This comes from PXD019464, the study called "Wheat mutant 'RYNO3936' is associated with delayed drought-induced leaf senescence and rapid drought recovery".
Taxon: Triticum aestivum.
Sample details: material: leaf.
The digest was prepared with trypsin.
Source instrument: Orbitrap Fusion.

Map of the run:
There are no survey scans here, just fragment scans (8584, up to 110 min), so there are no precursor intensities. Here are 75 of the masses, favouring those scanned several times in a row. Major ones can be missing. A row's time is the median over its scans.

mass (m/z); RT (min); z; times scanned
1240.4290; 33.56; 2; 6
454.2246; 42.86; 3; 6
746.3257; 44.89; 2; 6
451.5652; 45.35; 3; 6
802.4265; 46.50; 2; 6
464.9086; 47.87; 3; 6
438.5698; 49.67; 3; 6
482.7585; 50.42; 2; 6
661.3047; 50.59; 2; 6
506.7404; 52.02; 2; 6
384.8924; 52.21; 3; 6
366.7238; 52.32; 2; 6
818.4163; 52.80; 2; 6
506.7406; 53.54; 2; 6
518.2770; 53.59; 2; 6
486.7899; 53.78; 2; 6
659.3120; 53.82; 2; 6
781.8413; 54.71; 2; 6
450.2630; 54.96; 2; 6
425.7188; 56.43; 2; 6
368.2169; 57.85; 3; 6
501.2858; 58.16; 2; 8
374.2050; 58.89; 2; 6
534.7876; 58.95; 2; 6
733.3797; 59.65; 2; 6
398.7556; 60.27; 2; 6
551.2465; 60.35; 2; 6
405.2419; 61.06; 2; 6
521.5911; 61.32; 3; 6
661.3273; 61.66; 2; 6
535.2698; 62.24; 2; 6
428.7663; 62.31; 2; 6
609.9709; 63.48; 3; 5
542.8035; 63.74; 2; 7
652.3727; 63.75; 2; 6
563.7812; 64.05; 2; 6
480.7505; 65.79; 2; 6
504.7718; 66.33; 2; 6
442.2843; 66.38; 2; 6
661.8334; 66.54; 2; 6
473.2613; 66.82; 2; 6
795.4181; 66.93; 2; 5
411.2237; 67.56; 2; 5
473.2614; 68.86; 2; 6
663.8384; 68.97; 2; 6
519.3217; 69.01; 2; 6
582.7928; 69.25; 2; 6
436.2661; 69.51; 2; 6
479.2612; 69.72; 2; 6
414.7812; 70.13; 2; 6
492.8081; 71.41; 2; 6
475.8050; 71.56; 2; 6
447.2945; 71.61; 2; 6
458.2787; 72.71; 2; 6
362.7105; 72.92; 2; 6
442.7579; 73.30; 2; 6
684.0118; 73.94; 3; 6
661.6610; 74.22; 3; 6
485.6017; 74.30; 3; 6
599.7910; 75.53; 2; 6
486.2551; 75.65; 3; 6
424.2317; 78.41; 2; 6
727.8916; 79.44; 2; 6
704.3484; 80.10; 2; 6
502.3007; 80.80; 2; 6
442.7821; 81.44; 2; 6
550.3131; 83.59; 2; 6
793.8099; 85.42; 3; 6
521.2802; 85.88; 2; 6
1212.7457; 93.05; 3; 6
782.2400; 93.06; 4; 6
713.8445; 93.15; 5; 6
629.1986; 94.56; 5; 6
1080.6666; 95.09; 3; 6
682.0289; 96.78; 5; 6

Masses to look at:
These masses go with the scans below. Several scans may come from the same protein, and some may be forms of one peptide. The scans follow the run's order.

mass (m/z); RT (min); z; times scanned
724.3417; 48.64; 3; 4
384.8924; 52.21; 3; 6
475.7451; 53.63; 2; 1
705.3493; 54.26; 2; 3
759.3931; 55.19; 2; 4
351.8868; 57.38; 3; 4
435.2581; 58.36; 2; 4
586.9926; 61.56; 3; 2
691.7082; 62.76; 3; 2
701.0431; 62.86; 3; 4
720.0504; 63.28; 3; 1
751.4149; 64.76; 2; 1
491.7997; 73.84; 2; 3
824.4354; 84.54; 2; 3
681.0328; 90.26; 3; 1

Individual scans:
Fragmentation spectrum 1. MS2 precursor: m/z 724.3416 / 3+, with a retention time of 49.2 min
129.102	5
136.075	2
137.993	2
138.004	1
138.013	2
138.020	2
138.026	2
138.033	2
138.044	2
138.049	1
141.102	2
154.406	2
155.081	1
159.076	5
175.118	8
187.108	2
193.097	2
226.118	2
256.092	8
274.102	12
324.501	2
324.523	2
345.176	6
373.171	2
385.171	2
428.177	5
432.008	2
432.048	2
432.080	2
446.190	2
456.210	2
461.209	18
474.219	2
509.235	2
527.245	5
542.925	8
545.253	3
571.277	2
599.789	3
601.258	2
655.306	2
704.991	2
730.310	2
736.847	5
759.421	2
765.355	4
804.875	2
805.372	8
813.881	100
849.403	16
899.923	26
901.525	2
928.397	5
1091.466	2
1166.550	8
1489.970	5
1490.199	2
Leading candidate: ASDVTAPGGGALSGGSRPGDGGGDR
Estimated confidence: highly likely, 90%
Peak labels:
int PG	155.081
b_2	159.076
y_1	175.118
int APG	226.118
b_3-H2O	256.092
b_3	274.102
a_4	345.176
b_4	373.171
b_5-H2O	456.210
y_5	461.209
b_5	474.219
b_6-H2O	527.245
b_6	545.253
y_8	730.310
y_17^2	736.847
y_18^2	765.355
y_19-H2O^2	804.875
y_19-NH3^2	805.372
y_19^2	813.881
y_20^2	849.403
y_21^2	899.923

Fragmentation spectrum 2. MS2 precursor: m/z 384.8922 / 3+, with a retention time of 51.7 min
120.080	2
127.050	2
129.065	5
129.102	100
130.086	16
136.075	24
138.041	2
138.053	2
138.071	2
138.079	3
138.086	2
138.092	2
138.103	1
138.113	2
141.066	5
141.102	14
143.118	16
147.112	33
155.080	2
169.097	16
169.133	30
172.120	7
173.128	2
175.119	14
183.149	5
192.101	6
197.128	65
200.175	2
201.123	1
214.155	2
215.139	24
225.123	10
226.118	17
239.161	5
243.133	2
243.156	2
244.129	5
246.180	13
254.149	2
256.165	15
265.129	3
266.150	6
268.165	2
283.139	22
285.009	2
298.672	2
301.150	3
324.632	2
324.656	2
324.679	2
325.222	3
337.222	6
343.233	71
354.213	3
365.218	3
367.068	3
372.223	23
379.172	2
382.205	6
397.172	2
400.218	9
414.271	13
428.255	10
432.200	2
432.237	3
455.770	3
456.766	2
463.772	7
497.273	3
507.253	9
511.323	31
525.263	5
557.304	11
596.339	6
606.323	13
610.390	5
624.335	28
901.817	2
Leading candidate: ELGDKVPAPVK
Estimated confidence: almost certain, 99%
Peak labels:
y_1-H2O	129.102
y_1-NH3	130.086
y_1	147.112
y_3^2	172.120
a_2	215.139
b_2-H2O	225.123
b_2	243.133
y_2	246.180
y_5^2	256.165
int PAP	266.150
int VPA	268.165
int GDK	301.150
y_3-H2O	325.222
y_3	343.233
int VPAP	365.218
b_4-H2O	397.172
int GDKV	400.218
y_4	414.271
y_9^2	455.770
y_5	511.323
b_5-H2O	525.263
y_6	610.390
b_6-H2O	624.335

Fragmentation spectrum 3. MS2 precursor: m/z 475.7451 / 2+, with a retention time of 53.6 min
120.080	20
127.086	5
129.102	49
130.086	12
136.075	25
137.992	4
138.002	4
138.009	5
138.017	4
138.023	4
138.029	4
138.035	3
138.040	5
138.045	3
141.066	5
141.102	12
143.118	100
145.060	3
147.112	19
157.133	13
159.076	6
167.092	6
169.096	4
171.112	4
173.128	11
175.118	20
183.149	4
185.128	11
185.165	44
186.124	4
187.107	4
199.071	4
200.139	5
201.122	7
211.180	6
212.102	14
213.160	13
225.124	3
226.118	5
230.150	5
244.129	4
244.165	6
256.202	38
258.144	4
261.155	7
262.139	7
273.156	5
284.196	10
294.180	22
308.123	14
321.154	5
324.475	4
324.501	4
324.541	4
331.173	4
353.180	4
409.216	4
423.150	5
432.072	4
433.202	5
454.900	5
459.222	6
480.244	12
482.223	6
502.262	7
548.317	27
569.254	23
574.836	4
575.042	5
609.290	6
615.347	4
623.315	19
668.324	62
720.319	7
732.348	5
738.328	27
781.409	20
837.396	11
Leading candidate: LVEEADFK
Estimated confidence: almost certain, 99%
Peak labels:
immonium F	120.080
y_1-H2O	129.102
y_1-NH3	130.086
y_1	147.112
a_2	185.165
b_2	213.160
y_2	294.180
y_4	480.244
y_5	609.290
y_6-H2O	720.319
y_6	738.328
y_7	837.396

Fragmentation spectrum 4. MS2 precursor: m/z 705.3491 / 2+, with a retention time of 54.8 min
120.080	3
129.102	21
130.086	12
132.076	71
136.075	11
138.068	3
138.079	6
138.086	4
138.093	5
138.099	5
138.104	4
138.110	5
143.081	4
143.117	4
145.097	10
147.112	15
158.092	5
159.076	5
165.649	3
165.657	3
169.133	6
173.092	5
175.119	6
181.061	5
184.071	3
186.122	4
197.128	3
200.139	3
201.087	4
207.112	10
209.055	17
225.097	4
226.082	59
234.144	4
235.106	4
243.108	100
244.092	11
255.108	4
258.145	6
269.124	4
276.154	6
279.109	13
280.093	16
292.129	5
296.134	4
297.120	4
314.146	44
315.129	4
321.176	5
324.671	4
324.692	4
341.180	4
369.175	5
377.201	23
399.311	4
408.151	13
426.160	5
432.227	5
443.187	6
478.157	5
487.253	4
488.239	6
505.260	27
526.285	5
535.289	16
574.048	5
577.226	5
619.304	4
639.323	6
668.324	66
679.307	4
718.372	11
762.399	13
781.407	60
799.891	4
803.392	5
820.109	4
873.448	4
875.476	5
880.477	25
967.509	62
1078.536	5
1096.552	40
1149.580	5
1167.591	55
Leading candidate: NQAESVIYQTEK
Estimated confidence: almost certain, 99%
Peak labels:
y_1-H2O	129.102
y_1-NH3	130.086
immonium Y	136.075
y_1	147.112
int AE-CO	173.092
int AE	201.087
b_2-H2O	225.097
b_2-NH3	226.082
b_2	243.108
y_2-H2O	258.145
y_2	276.154
int YQ	292.129
b_3-H2O	296.134
b_3-NH3	297.120
b_3	314.146
y_3	377.201
b_4-NH3	426.160
y_7-NH3^2	432.227
b_4	443.187
y_4-H2O	487.253
y_4-NH3	488.239
y_4	505.260
y_11-H2O^2	639.323
y_5	668.324
y_6	781.407
y_7	880.477
y_8	967.509
y_9-H2O	1078.536
y_9	1096.552
y_10-H2O	1149.580
y_10	1167.591

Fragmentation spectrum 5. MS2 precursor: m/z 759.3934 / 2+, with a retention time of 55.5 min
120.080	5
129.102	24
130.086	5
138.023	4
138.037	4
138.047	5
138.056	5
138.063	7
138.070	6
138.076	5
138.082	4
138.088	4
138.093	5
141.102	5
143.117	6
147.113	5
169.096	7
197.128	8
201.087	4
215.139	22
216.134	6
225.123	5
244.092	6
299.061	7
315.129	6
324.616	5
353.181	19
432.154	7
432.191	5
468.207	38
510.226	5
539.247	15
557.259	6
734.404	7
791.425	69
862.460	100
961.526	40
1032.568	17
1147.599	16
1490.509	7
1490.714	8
Leading candidate: ELQDAVAGGSTQTIK
Estimated confidence: almost certain, 99%
Peak labels:
y_1-H2O	129.102
y_1-NH3	130.086
y_1	147.113
a_2	215.139
b_2-H2O	225.123
int QD	244.092
int QDA	315.129
b_3-H2O	353.181
b_4-H2O	468.207
b_5-H2O	539.247
b_5	557.259
y_7	734.404
y_8	791.425
y_9	862.460
y_10	961.526
y_11	1032.568
y_12	1147.599

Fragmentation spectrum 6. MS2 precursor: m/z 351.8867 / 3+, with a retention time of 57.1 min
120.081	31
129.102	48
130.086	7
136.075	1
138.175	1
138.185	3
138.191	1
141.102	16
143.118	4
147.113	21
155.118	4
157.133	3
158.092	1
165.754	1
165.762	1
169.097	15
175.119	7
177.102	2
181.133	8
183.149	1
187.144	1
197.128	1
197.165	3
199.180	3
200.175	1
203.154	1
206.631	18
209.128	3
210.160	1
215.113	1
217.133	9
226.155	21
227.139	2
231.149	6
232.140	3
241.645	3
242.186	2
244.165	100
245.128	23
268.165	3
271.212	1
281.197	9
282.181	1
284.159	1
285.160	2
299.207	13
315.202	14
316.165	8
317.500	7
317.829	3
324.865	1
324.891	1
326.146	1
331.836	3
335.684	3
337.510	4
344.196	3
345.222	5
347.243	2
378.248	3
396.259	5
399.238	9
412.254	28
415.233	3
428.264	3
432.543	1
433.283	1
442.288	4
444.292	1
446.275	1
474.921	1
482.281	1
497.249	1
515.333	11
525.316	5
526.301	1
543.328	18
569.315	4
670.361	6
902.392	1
Leading candidate: unassigned

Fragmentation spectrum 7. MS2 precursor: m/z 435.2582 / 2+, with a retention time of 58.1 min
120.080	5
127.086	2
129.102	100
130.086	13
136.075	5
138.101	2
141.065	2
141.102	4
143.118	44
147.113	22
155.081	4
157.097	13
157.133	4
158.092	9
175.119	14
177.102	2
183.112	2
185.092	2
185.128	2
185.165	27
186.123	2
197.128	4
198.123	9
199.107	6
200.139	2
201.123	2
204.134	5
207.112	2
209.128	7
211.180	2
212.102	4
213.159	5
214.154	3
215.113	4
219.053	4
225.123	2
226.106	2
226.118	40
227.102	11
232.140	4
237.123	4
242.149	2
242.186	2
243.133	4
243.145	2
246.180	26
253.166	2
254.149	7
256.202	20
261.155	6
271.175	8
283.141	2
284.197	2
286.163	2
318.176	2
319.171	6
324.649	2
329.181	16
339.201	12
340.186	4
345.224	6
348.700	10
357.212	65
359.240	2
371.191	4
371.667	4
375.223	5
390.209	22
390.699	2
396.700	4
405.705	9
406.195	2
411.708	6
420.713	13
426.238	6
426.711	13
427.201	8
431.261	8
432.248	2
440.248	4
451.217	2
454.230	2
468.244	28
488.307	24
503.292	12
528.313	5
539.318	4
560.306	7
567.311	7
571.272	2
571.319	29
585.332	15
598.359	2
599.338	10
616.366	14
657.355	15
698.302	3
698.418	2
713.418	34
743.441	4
Leading candidate: GVPQIEVK
Estimated confidence: highly likely, 90%
Peak labels:
a_2	129.102
y_1-NH3	130.086
y_1	147.113
b_2	157.097
y_2	246.180
b_3	254.149
int PQI	339.201
y_6-NH3^2	348.700
y_6^2	357.212
int QIE	371.191
y_3	375.223
int PQIE	468.244
y_4	488.307
int PQIEV	567.311
y_5-H2O	598.359
y_5-NH3	599.338
y_5	616.366
y_6	713.418

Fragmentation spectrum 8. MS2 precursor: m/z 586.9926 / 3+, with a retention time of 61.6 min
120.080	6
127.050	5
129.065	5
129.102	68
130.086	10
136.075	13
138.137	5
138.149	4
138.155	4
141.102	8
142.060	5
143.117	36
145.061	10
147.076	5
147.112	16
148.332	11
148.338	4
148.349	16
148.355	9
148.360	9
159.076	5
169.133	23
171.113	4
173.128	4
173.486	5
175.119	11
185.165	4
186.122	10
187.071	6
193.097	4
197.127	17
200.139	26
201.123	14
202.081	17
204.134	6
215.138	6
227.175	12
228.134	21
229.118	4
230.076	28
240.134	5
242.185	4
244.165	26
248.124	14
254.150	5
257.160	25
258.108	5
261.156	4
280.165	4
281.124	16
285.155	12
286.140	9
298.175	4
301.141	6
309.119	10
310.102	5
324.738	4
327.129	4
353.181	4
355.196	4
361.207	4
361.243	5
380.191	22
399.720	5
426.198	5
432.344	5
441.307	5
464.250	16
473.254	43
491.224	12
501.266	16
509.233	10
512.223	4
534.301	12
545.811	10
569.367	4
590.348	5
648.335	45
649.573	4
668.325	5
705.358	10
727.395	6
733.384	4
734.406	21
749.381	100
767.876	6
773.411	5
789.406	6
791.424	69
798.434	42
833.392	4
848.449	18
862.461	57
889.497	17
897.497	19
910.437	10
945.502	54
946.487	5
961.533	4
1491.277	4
Compared with scan 5, this peptide measures about 241.18 Da heavier. The peaks in common include scan 5's y_1, y_7, y_8, y_9 and y_10. Moved by the same mass: that scan's b_5 to 798.434 (b_7 here).
Leading candidate: LKELQDAVAGGSTQTIK
Estimated confidence: almost certain, 99%
Peak labels:
y_1-H2O	129.102
y_1-NH3	130.086
y_1	147.112
int GGS	202.081
int VAG	228.134
b_2	242.185
int VAGG	285.155
int DAV	286.140
b_5-NH3^2	298.175
b_6-H2O^2	355.196
y_3	361.243
b_7^2	399.720
y_5	590.348
b_6	727.395
y_7	734.406
y_8-H2O	773.411
y_8	791.424
b_7	798.434
y_9	862.461
b_8	897.497
y_10	961.533

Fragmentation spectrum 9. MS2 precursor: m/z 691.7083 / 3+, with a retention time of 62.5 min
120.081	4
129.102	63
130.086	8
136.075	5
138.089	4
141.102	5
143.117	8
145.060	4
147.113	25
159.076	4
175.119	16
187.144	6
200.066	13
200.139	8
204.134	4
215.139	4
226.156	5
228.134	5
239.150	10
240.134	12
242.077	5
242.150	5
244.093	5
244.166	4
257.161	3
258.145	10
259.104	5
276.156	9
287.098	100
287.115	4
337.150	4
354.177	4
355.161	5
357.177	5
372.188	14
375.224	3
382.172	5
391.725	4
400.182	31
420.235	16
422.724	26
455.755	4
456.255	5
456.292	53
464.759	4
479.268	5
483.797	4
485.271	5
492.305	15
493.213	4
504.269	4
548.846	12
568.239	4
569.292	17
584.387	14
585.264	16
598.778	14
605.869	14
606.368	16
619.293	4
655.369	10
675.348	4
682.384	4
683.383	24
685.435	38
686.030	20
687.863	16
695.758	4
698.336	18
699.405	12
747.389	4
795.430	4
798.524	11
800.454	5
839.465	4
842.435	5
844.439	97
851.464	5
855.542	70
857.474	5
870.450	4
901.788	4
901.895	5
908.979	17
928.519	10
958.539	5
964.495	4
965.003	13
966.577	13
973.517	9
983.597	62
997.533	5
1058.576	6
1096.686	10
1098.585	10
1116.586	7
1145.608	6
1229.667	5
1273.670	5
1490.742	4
Leading candidate: KQDITITGASTLPKDEVEK
Estimated confidence: almost certain, 99%
Peak labels:
b_2-H2O^2	120.081
y_1-H2O	129.102
y_1-NH3	130.086
y_1	147.113
b_2-H2O	239.150
b_2-NH3	240.134
b_2	257.161
y_2-H2O	258.145
y_2	276.156
b_3-H2O	354.177
b_3-NH3	355.161
int QDI	357.177
b_3	372.188
y_3	375.224
b_7-H2O^2	391.725
b_8-H2O^2	420.235
y_7^2	422.724
b_9-H2O^2	455.755
b_9-H2O^2 M+1	456.255
b_9^2	464.759
y_8^2	479.268
b_4	485.271
y_4	504.269
b_5-NH3	569.292
y_5	619.293
b_6-NH3	682.384
parent-NH3^3	686.030
y_13^2	687.863
int PKDEVE	698.336
b_6	699.405
y_6	747.389
b_7	800.454
b_8-H2O	839.465
y_7	844.439
y_16^2	851.464
b_8	857.474
y_17^2	908.979
b_9	928.519
y_18-NH3^2	964.495
b_10-H2O	997.533
y_9	1058.576
b_11-H2O	1098.585
b_11	1116.586
y_10	1145.608
b_12	1229.667
y_12	1273.670

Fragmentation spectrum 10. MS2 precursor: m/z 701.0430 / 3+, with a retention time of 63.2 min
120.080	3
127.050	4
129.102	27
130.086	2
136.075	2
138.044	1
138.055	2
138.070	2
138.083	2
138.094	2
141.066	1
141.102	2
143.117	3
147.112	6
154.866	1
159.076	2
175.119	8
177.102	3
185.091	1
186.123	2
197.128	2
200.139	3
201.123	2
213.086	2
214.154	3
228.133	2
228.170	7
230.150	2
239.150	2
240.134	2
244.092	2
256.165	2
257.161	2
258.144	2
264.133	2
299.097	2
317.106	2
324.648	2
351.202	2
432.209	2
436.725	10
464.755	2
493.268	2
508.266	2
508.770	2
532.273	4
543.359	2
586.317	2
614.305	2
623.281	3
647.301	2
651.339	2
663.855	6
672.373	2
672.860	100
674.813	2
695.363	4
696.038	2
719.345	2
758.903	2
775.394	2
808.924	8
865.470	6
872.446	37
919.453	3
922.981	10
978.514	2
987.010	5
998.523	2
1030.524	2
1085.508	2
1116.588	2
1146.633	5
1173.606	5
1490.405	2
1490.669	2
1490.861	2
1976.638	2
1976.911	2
Leading candidate: KQDITITGASTLPKDEVER
Estimated confidence: almost certain, 99%
Peak labels:
b_2-H2O^2	120.080
y_1	175.119
b_2-H2O	239.150
b_2-NH3	240.134
b_2	257.161
y_7^2	436.725
b_9^2	464.755
y_8^2	493.268
b_10^2	508.266
b_10^2 M+1	508.770
y_4	532.273
b_5	586.317
y_11-NH3^2	614.305
y_5	647.301
y_12^2	651.339
parent-NH3^3	695.363
y_6	775.394
y_15^2	808.924
y_16^2	865.470
y_7	872.446
y_17^2	922.981
y_18^2	987.010
b_10-NH3	998.523
b_11	1116.588
y_10	1173.606

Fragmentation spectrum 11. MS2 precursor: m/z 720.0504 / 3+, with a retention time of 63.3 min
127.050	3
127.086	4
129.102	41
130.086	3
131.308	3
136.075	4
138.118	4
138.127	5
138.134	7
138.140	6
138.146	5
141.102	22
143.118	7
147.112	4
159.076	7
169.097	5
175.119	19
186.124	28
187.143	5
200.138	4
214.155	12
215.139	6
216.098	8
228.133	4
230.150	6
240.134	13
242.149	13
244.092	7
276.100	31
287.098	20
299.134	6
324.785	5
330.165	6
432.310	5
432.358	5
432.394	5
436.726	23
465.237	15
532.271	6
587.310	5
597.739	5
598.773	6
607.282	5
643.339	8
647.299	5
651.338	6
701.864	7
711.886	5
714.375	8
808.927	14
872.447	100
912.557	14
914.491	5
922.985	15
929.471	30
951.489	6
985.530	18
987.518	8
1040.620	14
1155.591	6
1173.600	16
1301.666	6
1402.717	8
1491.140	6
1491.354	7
Leading candidate: KQD[Carbamidomethyl]ITITGASTLPKDEVER
Estimated confidence: about even, 45%
Lower-ranked matches: [Carbamidomethyl]-KQDITITGASTLPKDEVER [less likely, 35%]
The site of the modification is ambiguous.
Peak labels under the best match:
y_1	175.119
int GAS	216.098
b_2-NH3	240.134
y_7^2	436.726
y_4	532.271
b_11^2	587.310
b_5	643.339
y_5	647.299
y_12^2	651.338
y_13^2	701.864
parent-NH3^3	714.375
y_15^2	808.927
y_7	872.447
b_8	914.491
y_17^2	951.489
b_9	985.530
b_11-H2O	1155.591
b_11	1173.600
y_12	1301.666
y_13	1402.717

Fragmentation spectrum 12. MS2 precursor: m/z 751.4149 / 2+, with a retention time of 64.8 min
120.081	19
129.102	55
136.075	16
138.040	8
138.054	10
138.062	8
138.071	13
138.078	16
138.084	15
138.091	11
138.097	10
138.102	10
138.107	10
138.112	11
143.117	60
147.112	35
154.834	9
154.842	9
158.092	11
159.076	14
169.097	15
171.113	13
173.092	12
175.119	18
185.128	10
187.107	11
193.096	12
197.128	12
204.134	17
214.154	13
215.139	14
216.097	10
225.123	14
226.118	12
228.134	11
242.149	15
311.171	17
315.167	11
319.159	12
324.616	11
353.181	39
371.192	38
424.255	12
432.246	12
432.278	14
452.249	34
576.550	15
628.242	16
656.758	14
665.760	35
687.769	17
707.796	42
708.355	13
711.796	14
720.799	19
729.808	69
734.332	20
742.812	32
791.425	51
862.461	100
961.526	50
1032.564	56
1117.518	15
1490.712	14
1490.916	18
Leading candidate: ELQVAVAGGSTQTIK
Estimated confidence: highly likely, 90%
Peak labels:
y_1-H2O	129.102
y_1	147.112
a_2	215.139
b_2-H2O	225.123
int VAG	228.134
int AVA	242.149
b_3-H2O	353.181
b_3	371.192
b_4-H2O	452.249
y_8	791.425
y_9	862.461
y_10	961.526
y_11	1032.564

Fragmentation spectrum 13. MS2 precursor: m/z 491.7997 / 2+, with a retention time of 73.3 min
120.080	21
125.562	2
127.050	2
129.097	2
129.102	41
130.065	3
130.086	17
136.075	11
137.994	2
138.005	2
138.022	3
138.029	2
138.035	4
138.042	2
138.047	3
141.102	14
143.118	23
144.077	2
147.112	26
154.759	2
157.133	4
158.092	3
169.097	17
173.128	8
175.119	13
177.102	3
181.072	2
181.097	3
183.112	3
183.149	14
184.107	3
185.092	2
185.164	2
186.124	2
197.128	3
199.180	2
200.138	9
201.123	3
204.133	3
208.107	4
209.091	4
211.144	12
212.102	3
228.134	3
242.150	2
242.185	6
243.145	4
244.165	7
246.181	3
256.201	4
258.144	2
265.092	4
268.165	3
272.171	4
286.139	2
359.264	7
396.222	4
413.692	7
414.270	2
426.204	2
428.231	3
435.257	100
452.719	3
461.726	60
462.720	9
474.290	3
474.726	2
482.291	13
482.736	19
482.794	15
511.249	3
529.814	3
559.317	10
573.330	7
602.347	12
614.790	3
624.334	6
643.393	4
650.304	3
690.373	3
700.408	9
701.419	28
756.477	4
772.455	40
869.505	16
Leading candidate: IPAVQDLVK
Estimated confidence: almost certain, 99%
Peak labels:
y_1-H2O	129.102
y_1-NH3	130.086
y_1	147.112
a_2	183.149
b_2	211.144
y_2	246.181
int PAV	268.165
y_3	359.264
int PAVQ	396.222
y_8^2	435.257
y_4	474.290
parent-H2O^2	482.794
int PAVQD	511.249
y_5	602.347
b_6	624.334
y_6	701.419
y_7	772.455
y_8	869.505

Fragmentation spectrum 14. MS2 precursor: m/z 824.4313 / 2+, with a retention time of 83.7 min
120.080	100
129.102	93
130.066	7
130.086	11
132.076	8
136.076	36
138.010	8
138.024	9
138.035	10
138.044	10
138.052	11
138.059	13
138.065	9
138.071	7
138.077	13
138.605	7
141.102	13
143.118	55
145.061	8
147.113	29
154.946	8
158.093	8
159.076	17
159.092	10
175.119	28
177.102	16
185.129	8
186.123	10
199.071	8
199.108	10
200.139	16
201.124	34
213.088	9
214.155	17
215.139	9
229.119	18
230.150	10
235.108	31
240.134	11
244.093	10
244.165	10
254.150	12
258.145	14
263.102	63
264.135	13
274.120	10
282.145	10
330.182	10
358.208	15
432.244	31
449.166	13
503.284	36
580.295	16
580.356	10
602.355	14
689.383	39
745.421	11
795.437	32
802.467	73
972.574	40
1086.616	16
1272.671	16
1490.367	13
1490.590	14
Leading candidate: FDIDANGILSVAAVDK
Estimated confidence: almost certain, 99%
Peak labels:
immonium F	120.080
y_1-H2O	129.102
y_1-NH3	130.086
y_1	147.113
a_2	235.108
int SVA-H2O	240.134
int SVA	258.145
b_2	263.102
y_4	432.244
y_5	503.284
y_6	602.355
y_7	689.383
y_8	802.467
y_10	972.574
y_11	1086.616
y_13	1272.671

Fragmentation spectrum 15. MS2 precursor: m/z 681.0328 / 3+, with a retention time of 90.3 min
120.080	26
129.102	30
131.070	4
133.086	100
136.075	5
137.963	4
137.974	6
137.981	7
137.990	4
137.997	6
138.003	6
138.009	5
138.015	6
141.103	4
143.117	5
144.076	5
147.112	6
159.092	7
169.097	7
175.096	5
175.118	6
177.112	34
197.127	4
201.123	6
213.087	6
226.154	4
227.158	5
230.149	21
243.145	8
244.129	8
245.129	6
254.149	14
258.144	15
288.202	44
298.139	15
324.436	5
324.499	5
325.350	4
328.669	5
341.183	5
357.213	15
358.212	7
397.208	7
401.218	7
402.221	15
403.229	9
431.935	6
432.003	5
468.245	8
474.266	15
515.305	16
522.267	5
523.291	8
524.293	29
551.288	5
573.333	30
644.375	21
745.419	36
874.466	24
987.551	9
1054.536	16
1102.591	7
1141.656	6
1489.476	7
Leading candidate: DKIPAEVATEIETAVADLR
Estimated confidence: almost certain, 99%
Peak labels:
y_1	175.118
b_2	244.129
b_5-H2O^2	254.149
y_2	288.202
int PAE	298.139
b_3	357.213
int PAEV	397.208
y_3	403.229
int PAEVA	468.245
y_4	474.266
y_5	573.333
y_6	644.375
y_7	745.419
y_8	874.466
y_9	987.551
b_10	1054.536

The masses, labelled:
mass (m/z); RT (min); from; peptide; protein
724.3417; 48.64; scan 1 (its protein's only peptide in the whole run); ASDVTAPGGGALSGGSRPGDGGGDR; WCSP1 (rests on one peptide)
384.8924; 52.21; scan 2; ELGDKVPAPVK; a variant or close relative of Uncharacterized protein (A0A9R1DM20)
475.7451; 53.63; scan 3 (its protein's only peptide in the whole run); LVEEADFK; Eukaryotic translation initiation factor 3 subunit J (A0A9R1F5Y4) (rests on one peptide)
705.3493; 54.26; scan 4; NQAESVIYQTEK; Uncharacterized protein (A0A9R1DM20)
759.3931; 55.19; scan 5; ELQDAVAGGSTQTIK; Uncharacterized protein (A0A9R1DM20)
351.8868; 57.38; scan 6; unassigned; -
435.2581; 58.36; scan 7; GVPQIEVK; Uncharacterized protein (A0A9R1DM20)
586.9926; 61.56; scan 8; LKELQDAVAGGSTQTIK; Uncharacterized protein (A0A9R1DM20)
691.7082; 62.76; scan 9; KQDITITGASTLPKDEVEK; Uncharacterized protein (A0A9R1DM20)
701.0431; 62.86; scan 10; KQDITITGASTLPKDEVER; a variant or close relative of Uncharacterized protein (A0A9R1DM20)
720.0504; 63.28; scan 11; KQD[Carbamidomethyl]ITITGASTLPKDEVER (only a guess); a variant or close relative of Uncharacterized protein (A0A9R1DM20), if the peptide is right
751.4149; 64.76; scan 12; ELQVAVAGGSTQTIK; a variant or close relative of Uncharacterized protein (A0A9R1DM20)
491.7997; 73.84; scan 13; IPAVQDLVK; Uncharacterized protein (A0A9R1DM20)
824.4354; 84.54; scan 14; FDIDANGILSVAAVDK; Uncharacterized protein (A0A9R1DM20)
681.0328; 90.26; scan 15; DKIPAEVATEIETAVADLR; Heat shock 70 kDa protein, mitochondrial (A0A9R1JV72)

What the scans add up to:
- Scans 2, 4, 5, 7, 8, 9, 10, 12, 13 and 14: 10 peptides of Uncharacterized protein (CFC21_011033, A0A9R1DM20) or of its close relatives. Scan 11 may belong here too.